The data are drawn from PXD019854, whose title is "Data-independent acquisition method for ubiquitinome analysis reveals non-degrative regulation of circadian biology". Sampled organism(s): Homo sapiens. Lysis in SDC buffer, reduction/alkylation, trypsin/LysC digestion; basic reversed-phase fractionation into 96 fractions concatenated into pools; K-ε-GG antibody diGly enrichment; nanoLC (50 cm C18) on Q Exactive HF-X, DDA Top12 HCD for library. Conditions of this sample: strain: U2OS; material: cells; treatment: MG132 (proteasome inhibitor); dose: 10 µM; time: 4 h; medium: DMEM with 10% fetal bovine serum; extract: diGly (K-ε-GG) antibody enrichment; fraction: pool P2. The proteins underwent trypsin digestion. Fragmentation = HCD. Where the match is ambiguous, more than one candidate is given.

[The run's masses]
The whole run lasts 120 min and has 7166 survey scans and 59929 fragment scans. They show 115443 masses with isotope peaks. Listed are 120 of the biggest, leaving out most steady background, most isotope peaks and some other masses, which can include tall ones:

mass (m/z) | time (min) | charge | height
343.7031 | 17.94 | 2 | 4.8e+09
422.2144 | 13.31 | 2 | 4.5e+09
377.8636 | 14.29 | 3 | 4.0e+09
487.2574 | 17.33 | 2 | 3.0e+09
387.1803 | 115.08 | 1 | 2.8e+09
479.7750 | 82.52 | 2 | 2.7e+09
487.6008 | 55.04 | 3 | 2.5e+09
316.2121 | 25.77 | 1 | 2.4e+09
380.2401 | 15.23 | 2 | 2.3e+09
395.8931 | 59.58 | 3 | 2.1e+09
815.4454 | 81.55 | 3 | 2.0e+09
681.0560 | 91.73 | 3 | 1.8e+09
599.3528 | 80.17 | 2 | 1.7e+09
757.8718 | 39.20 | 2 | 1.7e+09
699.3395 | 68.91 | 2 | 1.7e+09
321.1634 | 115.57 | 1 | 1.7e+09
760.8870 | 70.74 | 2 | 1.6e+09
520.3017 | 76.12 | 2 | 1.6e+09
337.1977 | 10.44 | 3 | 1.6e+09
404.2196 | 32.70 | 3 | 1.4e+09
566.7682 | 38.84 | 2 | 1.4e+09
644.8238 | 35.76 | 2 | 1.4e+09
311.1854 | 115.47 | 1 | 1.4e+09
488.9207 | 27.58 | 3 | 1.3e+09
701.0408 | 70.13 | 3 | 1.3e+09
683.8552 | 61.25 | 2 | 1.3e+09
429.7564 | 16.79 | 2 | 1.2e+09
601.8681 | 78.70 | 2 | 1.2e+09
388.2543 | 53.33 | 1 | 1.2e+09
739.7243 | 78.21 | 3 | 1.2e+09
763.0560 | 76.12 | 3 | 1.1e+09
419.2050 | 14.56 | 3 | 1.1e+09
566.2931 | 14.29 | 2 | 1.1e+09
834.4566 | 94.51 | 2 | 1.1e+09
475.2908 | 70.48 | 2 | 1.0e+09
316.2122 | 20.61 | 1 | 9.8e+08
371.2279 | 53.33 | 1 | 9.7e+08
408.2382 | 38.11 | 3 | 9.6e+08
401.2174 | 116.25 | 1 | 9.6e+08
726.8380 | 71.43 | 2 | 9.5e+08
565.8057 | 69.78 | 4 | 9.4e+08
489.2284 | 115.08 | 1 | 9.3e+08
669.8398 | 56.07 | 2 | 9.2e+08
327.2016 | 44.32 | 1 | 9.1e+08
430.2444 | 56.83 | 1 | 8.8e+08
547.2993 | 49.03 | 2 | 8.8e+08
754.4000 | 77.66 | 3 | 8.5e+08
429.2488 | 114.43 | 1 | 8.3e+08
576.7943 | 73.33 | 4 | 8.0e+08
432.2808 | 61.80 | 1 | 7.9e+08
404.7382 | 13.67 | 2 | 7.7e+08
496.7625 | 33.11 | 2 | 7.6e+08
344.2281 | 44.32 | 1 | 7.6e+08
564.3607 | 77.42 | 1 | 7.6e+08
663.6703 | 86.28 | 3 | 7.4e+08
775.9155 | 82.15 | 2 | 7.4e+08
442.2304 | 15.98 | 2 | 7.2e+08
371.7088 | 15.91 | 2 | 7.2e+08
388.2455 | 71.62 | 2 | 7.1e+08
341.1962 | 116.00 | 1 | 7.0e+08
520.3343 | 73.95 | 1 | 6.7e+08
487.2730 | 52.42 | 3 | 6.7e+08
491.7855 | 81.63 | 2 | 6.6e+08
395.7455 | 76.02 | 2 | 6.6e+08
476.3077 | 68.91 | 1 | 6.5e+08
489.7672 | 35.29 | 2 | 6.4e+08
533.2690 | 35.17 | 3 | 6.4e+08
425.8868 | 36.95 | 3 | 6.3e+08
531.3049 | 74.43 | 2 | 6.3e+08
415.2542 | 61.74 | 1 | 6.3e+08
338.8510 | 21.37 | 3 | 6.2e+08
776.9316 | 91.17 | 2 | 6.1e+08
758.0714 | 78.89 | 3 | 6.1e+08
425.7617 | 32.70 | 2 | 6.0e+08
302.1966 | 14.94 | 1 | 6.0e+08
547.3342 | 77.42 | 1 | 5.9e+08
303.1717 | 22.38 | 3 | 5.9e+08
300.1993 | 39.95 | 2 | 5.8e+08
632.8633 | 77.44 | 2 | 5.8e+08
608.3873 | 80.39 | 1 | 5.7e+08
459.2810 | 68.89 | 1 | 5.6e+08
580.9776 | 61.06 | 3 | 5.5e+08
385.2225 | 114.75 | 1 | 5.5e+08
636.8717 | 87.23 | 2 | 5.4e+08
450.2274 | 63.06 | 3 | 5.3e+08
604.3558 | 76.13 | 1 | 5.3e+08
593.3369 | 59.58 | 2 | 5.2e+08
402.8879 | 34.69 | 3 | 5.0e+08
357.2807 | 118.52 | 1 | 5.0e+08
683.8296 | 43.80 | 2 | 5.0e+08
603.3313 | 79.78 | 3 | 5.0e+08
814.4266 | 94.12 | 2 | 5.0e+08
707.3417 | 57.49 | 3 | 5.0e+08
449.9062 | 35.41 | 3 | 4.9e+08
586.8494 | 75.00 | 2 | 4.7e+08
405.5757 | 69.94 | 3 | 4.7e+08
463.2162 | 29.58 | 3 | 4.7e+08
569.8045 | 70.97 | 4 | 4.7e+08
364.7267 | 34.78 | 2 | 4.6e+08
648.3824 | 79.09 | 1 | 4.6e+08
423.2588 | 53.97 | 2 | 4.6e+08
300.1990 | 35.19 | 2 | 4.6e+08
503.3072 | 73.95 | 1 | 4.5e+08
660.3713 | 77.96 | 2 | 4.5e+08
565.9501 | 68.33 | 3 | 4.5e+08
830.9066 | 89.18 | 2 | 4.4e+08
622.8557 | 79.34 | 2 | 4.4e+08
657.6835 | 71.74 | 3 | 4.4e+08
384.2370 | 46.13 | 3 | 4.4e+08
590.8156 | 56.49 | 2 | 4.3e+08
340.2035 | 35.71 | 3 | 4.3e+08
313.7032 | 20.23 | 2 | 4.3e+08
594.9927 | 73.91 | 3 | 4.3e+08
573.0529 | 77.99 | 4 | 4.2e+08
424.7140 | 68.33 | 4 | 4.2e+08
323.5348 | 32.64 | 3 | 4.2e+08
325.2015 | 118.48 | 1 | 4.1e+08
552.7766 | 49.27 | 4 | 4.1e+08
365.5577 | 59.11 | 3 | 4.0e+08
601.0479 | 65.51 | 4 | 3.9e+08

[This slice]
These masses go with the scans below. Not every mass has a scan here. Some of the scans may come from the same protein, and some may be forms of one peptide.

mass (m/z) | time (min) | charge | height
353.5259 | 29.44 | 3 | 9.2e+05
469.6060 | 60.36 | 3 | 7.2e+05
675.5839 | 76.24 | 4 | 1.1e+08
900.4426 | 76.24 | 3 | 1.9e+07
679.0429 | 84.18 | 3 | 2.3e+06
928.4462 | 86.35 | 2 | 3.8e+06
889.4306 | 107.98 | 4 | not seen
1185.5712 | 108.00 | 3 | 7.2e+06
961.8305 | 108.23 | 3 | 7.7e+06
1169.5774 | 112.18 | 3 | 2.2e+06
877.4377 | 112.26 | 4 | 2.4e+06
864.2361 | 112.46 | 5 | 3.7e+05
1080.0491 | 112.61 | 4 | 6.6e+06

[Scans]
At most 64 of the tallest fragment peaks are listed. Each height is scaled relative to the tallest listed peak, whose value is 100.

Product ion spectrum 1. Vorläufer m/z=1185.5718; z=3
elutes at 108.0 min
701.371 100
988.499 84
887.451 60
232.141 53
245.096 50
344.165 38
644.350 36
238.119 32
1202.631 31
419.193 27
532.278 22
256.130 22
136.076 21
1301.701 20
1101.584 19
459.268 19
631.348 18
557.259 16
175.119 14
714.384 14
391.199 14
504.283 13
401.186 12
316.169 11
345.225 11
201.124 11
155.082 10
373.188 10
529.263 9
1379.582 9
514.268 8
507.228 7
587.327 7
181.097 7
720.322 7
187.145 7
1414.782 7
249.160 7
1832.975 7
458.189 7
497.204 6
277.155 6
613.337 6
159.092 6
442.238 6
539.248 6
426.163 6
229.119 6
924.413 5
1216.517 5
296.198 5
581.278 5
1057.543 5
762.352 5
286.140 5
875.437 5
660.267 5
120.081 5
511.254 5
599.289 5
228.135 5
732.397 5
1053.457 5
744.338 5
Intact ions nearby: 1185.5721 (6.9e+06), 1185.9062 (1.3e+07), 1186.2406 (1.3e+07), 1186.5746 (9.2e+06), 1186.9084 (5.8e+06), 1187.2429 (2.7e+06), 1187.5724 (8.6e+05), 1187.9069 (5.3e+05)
Plausible peptides: {"DLGDGVYGFEYYPM(+15.99)VPGTYIVTITWGGQNIGR": "99%"}
Matched peaks: 175.119 [y1] | 232.141 [y2] | 345.225 [y3] | 459.268 [y4] | 587.327 [y5] | 644.350 [y6] | 701.371 [y7] | 887.451 [y8] | 988.499 [y9] | 1101.584 [y10] | 1202.631 [y11] | 1301.701 [y12] | 1414.782 [y13] | 1832.975 [y17] | 229.119 [b2] | 286.140 [b3] | 458.189 [b5] | 557.259 [b6] | 720.322 [b7] | 924.413 [b9] | 1053.457 [b10] | 1216.517 [b11] | 1379.582 [b12] | 442.238 [y4-NH3] | 539.248 [b6-H2O] | 201.124 [a2] | 529.263 [a6] | 155.082 [internal PG] | 228.135 [internal NI] | 238.119 [internal PGT-H2O] | 245.096 [internal PM(+15.99)] | 249.160 [internal YI-CO] | 256.130 [internal PGT] | 277.155 [internal YI] | 344.165 [internal PM(+15.99)V] | 401.186 [internal M(+15.99)VPG] | 419.193 [internal PGTY] | 497.204 [internal YGFE] | 507.228 [internal YPM(+15.99)V] | 532.278 [internal PGTYI] | 599.289 [internal PM(+15.99)VPGT] | 631.348 [internal PGTYIV] | 120.081 [imm. F] | 136.076 [imm. Y] | 159.092 [imm. W]

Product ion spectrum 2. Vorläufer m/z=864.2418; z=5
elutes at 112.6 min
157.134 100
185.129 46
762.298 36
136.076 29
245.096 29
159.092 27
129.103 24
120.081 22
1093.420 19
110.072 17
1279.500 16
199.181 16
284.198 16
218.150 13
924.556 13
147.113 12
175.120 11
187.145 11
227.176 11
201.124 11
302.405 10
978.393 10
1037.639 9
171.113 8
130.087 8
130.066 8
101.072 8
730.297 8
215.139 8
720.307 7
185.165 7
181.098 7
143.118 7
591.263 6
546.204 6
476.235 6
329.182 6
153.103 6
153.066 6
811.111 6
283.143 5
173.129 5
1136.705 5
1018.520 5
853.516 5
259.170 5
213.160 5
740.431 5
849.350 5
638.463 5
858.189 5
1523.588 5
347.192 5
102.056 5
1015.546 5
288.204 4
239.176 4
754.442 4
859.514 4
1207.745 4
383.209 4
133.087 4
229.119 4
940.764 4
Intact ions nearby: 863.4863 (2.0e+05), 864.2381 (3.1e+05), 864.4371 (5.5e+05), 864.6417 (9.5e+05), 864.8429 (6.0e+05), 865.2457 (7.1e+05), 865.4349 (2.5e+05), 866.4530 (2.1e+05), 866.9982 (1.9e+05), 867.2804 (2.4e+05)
Plausible peptides: {"AIVDGNLKLILGLIWTLILHYSISM(+15.99)PM(+15.99)WDEEEDEEAK": "90%"}
Matched peaks: 147.113 [y1] | 218.150 [y2] | 347.192 [y3] | 476.235 [y4] | 591.263 [y5] | 720.307 [y6] | 849.350 [y7] | 978.393 [y8] | 1093.420 [y9] | 1279.500 [y10] | 1523.588 [y12] | 762.298 [y12^2+] | 185.129 [b2] | 284.198 [b3] | 924.556 [b9] | 1037.639 [b10] | 1207.745 [b12] | 129.103 [y1-H2O] | 130.087 [y1-NH3] | 201.124 [y2-NH3] | 329.182 [y3-H2O] | 730.297 [y12-CH4SO^2+] | 157.134 [a2] | 143.118 [internal LG-CO] | 171.113 [internal LG] | 185.165 [internal IV-CO] | 187.145 [internal TL-CO] | 199.181 [internal LI-CO] | 213.160 [internal IV] | 215.139 [internal TL] | 227.176 [internal LI] | 245.096 [internal M(+15.99)P] | 546.204 [internal PM(+15.99)WD] | 102.056 [imm. E] | 110.072 [imm. H] | 136.076 [imm. Y] | 159.092 [imm. W]

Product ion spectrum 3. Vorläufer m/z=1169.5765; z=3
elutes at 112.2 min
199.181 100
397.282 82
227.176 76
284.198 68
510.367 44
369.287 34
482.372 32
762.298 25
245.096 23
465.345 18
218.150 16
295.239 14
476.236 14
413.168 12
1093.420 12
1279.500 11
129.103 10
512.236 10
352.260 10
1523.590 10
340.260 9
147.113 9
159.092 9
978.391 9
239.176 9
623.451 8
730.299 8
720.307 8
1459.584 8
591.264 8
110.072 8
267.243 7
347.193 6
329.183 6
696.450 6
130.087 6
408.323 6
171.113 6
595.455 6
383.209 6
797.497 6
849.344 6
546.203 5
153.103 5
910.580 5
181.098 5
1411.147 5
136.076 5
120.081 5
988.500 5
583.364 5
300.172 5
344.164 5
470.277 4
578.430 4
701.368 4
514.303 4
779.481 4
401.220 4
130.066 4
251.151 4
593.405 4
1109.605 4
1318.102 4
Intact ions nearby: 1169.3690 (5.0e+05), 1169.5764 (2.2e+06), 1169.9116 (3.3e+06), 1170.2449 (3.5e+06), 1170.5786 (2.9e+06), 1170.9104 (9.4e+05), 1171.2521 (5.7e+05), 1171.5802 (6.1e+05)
Compared with scan 2, the neutral mass is about 810.46 Da lighter. The peaks in common include that scan's y5, y6, y7, y8, y9, y10, y12 and y12^2+. Moved by the same mass: scan 2's b10 to 227.176 (b2 here), b12 to 397.282 (b4 here).
Plausible peptides: {"LILGLIWTLILHYSISM(+15.99)PM(+15.99)WDEEEDEEAK": "99%"}
Matched peaks: 147.113 [y1] | 218.150 [y2] | 347.193 [y3] | 476.236 [y4] | 591.264 [y5] | 720.307 [y6] | 849.344 [y7] | 978.391 [y8] | 1093.420 [y9] | 1279.500 [y10] | 1523.590 [y12] | 762.298 [y12^2+] | 227.176 [b2] | 340.260 [b3] | 397.282 [b4] | 510.367 [b5] | 623.451 [b6] | 910.580 [b8] | 129.103 [y1-H2O] | 130.087 [y1-NH3] | 329.183 [y3-H2O] | 1459.584 [y12-CH4SO] | 730.299 [y12-CH4SO^2+] | 199.181 [a2] | 369.287 [a4] | 482.372 [a5] | 595.455 [a6] | 171.113 [internal LG] | 245.096 [internal M(+15.99)P] | 251.151 [internal LH] | 284.198 [internal ILG] | 300.172 [internal IW] | 383.209 [internal IWT-H2O] | 401.220 [internal IWT] | 470.277 [internal GLIW] | 514.303 [internal LIWT] | 546.203 [internal PM(+15.99)WD] | 110.072 [imm. H] | 136.076 [imm. Y] | 159.092 [imm. W]

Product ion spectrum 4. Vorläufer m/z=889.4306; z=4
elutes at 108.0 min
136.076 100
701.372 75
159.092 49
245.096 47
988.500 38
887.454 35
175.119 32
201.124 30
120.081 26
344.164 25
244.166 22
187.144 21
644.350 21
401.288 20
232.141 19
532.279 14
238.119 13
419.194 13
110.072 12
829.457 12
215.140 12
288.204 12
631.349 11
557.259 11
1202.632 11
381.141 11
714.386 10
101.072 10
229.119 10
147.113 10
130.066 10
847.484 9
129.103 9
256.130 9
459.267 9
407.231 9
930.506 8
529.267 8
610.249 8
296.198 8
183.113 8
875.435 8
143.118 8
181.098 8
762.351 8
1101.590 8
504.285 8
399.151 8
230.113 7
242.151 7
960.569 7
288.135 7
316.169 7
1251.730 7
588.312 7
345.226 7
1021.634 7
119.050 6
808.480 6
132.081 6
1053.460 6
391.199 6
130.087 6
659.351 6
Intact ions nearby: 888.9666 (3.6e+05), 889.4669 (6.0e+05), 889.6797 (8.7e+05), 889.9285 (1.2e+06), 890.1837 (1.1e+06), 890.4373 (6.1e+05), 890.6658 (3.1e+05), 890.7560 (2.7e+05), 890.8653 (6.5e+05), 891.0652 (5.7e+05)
Same neutral mass as scan 1, at another charge and at about the same time. Recurring here: that scan's y3, y4, y6, y7, y8, y9, y10 and y11.
Plausible peptides: {"DLGDGVYGFEYYPM(+15.99)VPGTYIVTITWGGQNIGR": "90%"}
Matched peaks: 175.119 [y1] | 232.141 [y2] | 345.226 [y3] | 459.267 [y4] | 644.350 [y6] | 701.372 [y7] | 887.454 [y8] | 988.500 [y9] | 1101.590 [y10] | 1202.632 [y11] | 229.119 [b2] | 557.259 [b6] | 1053.460 [b10] | 201.124 [a2] | 529.267 [a6] | 187.144 [internal TI-CO] | 215.140 [internal TI] | 238.119 [internal PGT-H2O] | 245.096 [internal PM(+15.99)] | 256.130 [internal PGT] | 288.135 [internal TW] | 344.164 [internal PM(+15.99)V] | 419.194 [internal PGTY] | 532.279 [internal PGTYI] | 631.349 [internal PGTYIV] | 101.072 [imm. Q] | 120.081 [imm. F] | 136.076 [imm. Y] | 159.092 [imm. W]
Probably co-isolated: M(+15.99)M(+15.99)DEFEVNIHVPAPELQSDIIAITGLAANLDR (4+, m/z 889.45): 588.312 [y5] | 659.351 [y6] | 829.457 [y8] | 930.506 [y9]

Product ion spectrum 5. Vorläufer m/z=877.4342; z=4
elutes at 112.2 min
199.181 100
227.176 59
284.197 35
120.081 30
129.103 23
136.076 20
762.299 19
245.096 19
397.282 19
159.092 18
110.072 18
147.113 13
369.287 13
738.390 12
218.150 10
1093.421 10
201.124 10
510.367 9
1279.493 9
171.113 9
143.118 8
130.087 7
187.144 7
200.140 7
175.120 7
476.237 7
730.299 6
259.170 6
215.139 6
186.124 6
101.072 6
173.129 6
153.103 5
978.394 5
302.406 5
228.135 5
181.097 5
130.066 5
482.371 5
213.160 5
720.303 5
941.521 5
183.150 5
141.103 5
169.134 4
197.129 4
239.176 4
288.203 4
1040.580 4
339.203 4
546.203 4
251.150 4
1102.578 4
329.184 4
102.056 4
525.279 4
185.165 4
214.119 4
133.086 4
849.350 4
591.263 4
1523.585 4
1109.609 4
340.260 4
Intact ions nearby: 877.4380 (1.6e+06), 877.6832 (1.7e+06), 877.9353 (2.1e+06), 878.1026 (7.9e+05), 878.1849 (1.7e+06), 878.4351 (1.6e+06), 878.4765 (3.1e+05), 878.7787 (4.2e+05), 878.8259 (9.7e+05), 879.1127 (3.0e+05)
The same neutral mass as scan 3, in a different charge state and at about the same time. Recurring here: scan 3's y5, y6, y7, y8, y9, y10, y12 and y12^2+.
Plausible peptides: {"LILGLIWTLILHYSISM(+15.99)PM(+15.99)WDEEEDEEAK": "99%"}
Matched peaks: 147.113 [y1] | 218.150 [y2] | 476.237 [y4] | 591.263 [y5] | 720.303 [y6] | 849.350 [y7] | 978.394 [y8] | 1093.421 [y9] | 1279.493 [y10] | 1523.585 [y12] | 762.299 [y12^2+] | 227.176 [b2] | 340.260 [b3] | 397.282 [b4] | 510.367 [b5] | 129.103 [y1-H2O] | 130.087 [y1-NH3] | 200.140 [y2-H2O] | 201.124 [y2-NH3] | 329.184 [y3-H2O] | 730.299 [y12-CH4SO^2+] | 199.181 [a2] | 369.287 [a4] | 482.371 [a5] | 143.118 [internal LG-CO] | 171.113 [internal LG] | 187.144 [internal TL-CO] | 197.129 [internal TL-H2O] | 215.139 [internal TL] | 245.096 [internal M(+15.99)P] | 251.150 [internal LH] | 284.197 [internal ILG] | 546.203 [internal PM(+15.99)WD] | 102.056 [imm. E] | 110.072 [imm. H] | 136.076 [imm. Y] | 159.092 [imm. W]

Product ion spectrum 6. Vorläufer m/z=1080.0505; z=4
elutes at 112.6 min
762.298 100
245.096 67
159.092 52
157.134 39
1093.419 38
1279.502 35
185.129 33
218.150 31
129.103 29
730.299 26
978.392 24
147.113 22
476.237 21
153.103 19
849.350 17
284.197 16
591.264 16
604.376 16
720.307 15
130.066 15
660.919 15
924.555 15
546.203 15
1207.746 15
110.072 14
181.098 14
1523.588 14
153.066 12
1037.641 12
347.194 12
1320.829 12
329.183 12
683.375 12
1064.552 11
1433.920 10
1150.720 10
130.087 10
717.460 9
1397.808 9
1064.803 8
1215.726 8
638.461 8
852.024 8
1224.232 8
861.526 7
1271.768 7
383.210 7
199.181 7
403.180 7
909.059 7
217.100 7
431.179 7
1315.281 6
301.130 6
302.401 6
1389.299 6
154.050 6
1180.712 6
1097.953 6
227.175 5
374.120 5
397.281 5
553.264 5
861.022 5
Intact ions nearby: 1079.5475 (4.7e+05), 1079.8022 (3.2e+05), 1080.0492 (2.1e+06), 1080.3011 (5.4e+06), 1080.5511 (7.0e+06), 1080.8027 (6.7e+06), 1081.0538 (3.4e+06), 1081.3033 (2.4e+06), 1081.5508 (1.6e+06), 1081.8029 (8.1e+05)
Same neutral mass as scan 2, in a different charge state and at about the same time. The peaks in common include scan 2's y5, y6, y7, y8, y9, y10, y12 and y12^2+.
Plausible peptides: {"AIVDGNLKLILGLIWTLILHYSISM(+15.99)PM(+15.99)WDEEEDEEAK": "99%"}
Matched peaks: 147.113 [y1] | 218.150 [y2] | 347.194 [y3] | 476.237 [y4] | 591.264 [y5] | 720.307 [y6] | 849.350 [y7] | 978.392 [y8] | 1093.419 [y9] | 1279.502 [y10] | 1523.588 [y12] | 762.298 [y12^2+] | 185.129 [b2] | 284.197 [b3] | 683.375 [b7] | 924.555 [b9] | 1037.641 [b10] | 1150.720 [b11] | 1207.746 [b12] | 604.376 [b12^2+] | 1320.829 [b13] | 660.919 [b13^2+] | 1433.920 [b14] | 717.460 [b14^2+] | 861.022 [b16^2+] | 1180.712 [b21^2+] | 1224.232 [b22^2+] | 1397.808 [b25^2+] | 129.103 [y1-H2O] | 130.087 [y1-NH3] | 329.183 [y3-H2O] | 730.299 [y12-CH4SO^2+] | 553.264 [b6-NH3] | 852.024 [b16-H2O^2+] | 909.059 [b17-NH3^2+] | 1215.726 [b22-NH3^2+] | 1271.768 [b23-H2O^2+] | 1315.281 [b24-H2O^2+] | 1389.299 [b25-NH3^2+] | 157.134 [a2] | 199.181 [internal LI-CO] | 217.100 [internal M(+15.99)P-CO] | 227.175 [internal LI] | 245.096 [internal M(+15.99)P] | 301.130 [internal HY] | 374.120 [internal DEE] | 397.281 [internal LILG] | 431.179 [internal PM(+15.99)W] | 546.203 [internal PM(+15.99)WD] | 110.072 [imm. H] | 159.092 [imm. W] | 861.526 [b16^2+ isotope]

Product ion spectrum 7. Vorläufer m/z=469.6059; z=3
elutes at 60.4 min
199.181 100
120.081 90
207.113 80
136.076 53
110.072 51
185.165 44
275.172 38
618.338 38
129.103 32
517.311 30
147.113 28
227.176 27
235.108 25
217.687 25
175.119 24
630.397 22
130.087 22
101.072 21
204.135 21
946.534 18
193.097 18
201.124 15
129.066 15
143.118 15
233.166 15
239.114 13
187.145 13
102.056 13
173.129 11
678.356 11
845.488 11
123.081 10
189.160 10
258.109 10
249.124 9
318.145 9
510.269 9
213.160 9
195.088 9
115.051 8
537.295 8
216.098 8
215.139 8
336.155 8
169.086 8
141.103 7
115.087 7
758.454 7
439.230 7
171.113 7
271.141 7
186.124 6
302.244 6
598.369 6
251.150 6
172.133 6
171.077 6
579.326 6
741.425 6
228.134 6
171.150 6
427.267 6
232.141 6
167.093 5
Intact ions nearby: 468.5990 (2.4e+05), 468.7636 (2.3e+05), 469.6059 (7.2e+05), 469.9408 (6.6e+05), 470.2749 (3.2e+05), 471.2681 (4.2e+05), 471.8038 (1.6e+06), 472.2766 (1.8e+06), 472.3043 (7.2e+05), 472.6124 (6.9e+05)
Plausible peptides: {"LLSFTSQLK(+114.04)AGK": "99%"}
Matched peaks: 147.113 [y1] | 204.135 [y2] | 275.172 [y3] | 517.311 [y4] | 630.397 [y5] | 758.454 [y6] | 845.488 [y7] | 946.534 [y8] | 227.176 [b2] | 129.103 [y1-H2O] | 130.087 [y1-NH3] | 186.124 [y2-H2O] | 741.425 [y6-NH3] | 199.181 [a2] | 318.145 [internal SFT-H2O] | 336.155 [internal SFT] | 427.267 [internal LK(+114.04)A] | 101.072 [imm. Q] | 120.081 [imm. F]

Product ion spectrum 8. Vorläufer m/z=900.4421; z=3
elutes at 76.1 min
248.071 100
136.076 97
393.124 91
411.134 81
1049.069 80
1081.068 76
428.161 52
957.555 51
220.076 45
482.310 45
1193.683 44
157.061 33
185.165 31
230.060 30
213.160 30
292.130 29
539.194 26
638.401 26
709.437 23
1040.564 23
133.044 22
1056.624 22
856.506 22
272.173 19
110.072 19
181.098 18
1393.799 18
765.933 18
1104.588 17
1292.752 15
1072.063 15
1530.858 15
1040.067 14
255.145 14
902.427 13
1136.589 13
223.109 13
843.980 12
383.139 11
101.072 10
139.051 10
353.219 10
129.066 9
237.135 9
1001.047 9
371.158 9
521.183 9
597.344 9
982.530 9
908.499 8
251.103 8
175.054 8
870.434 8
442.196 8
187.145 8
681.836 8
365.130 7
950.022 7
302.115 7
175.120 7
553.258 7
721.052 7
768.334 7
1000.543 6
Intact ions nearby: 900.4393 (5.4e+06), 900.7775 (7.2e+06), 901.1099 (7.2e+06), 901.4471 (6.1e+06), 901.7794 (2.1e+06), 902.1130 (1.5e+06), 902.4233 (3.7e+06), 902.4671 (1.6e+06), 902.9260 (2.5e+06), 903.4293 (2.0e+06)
Plausible peptides: {"C(+57.02)SYQPTM(+15.99)EGVHTVHVTFAGVPIPR": "99%"}
Matched peaks: 175.120 [y1] | 272.173 [y2] | 482.310 [y4] | 638.401 [y6] | 709.437 [y7] | 856.506 [y8] | 957.555 [y9] | 1056.624 [y10] | 1193.683 [y11] | 597.344 [y11^2+] | 1292.752 [y12] | 1393.799 [y13] | 1530.858 [y14] | 765.933 [y14^2+] | 843.980 [y16^2+] | 908.499 [y17^2+] | 1081.068 [y20^2+] | 248.071 [b2] | 411.134 [b3] | 539.194 [b4] | 255.145 [y2-NH3] | 1049.069 [y20-CH4SO^2+] | 1072.063 [y20-H2O^2+] | 1136.589 [y21-NH3^2+] | 230.060 [b2-H2O] | 393.124 [b3-H2O] | 521.183 [b4-H2O] | 133.044 [a1] | 220.076 [a2] | 383.139 [a3] | 129.066 [internal AG] | 223.109 [internal SY-CO] | 237.135 [internal VH] | 251.103 [internal SY] | 292.130 [internal YQ] | 101.072 [imm. Q] | 110.072 [imm. H] | 136.076 [imm. Y]

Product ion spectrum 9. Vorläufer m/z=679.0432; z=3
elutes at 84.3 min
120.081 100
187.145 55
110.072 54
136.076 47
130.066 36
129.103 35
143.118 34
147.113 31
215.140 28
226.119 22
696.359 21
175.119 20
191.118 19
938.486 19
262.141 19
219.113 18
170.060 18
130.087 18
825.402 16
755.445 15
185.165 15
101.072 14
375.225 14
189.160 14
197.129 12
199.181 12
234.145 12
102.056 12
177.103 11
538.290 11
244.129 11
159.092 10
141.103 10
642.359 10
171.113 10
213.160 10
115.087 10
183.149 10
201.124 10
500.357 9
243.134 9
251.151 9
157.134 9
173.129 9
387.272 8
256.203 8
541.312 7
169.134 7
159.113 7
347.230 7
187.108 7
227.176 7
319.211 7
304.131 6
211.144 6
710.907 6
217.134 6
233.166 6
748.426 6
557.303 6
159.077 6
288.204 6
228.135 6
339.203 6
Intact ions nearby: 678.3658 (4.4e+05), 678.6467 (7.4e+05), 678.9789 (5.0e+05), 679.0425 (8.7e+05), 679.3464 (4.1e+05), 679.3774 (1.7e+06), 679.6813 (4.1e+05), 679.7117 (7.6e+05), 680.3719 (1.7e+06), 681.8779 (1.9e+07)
Plausible peptides: {"AGK(+114.04)GLTIVGSVLEGTYLDK": "99%"}
Matched peaks: 147.113 [y1] | 262.141 [y2] | 375.225 [y3] | 538.290 [y4] | 696.359 [y6] | 825.402 [y7] | 938.486 [y8] | 541.312 [b5] | 642.359 [b6] | 755.445 [b7] | 129.103 [y1-H2O] | 130.087 [y1-NH3] | 244.129 [y2-H2O] | 177.103 [b3-H2O^2+] | 101.072 [a2] | 102.056 [imm. E] | 136.076 [imm. Y]

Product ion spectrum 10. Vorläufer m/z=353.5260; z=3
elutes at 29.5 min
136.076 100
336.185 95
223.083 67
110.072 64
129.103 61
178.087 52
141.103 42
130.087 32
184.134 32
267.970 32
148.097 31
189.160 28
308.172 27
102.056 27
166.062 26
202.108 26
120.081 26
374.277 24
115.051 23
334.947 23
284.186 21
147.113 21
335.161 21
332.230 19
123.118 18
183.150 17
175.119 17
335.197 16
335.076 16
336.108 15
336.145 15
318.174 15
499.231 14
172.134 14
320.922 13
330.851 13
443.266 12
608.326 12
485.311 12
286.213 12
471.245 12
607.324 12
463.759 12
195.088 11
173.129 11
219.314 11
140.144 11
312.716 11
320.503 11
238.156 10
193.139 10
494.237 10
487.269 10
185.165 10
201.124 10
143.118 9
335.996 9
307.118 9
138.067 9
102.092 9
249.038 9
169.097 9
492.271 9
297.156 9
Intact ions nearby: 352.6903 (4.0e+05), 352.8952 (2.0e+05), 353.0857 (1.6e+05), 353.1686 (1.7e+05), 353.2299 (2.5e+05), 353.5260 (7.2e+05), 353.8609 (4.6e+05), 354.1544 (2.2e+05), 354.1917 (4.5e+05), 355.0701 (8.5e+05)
Plausible peptides: no reliable match

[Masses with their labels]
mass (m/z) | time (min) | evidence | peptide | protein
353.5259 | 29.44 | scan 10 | unlabelled | -
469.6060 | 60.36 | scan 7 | LLSFTSQLK(+114.04)AGK | SLC12A7
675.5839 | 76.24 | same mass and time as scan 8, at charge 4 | C(+57.02)SYQPTM(+15.99)EGVHTVHVTFAGVPIPR | FLNA
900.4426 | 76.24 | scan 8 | C(+57.02)SYQPTM(+15.99)EGVHTVHVTFAGVPIPR | FLNA
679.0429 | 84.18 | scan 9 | AGK(+114.04)GLTIVGSVLEGTYLDK | SLC12A7
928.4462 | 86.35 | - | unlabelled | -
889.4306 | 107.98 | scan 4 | DLGDGVYGFEYYPM(+15.99)VPGTYIVTITWGGQNIGR | FLNA
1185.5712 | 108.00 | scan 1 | DLGDGVYGFEYYPM(+15.99)VPGTYIVTITWGGQNIGR | FLNA
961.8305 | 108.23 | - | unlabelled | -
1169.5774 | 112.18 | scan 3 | LILGLIWTLILHYSISM(+15.99)PM(+15.99)WDEEEDEEAK | FLNA
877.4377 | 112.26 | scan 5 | LILGLIWTLILHYSISM(+15.99)PM(+15.99)WDEEEDEEAK | FLNA
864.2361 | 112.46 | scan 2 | AIVDGNLKLILGLIWTLILHYSISM(+15.99)PM(+15.99)WDEEEDEEAK | FLNA
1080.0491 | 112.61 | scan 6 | AIVDGNLKLILGLIWTLILHYSISM(+15.99)PM(+15.99)WDEEEDEEAK | FLNA

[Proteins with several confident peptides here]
- Scans 1, 2, 3, 4, 5, 6 and 8: 4 peptides of Filamin-A (FLNA, P21333). These scans cover residues 128-164, 444-467 and 532-563 of its 2647 residues.
- Scans 7 and 9: 2 peptides of Solute carrier family 12 member 7 (SLC12A7, Q9Y666). These scans cover residues 711-738 of its 1083 residues.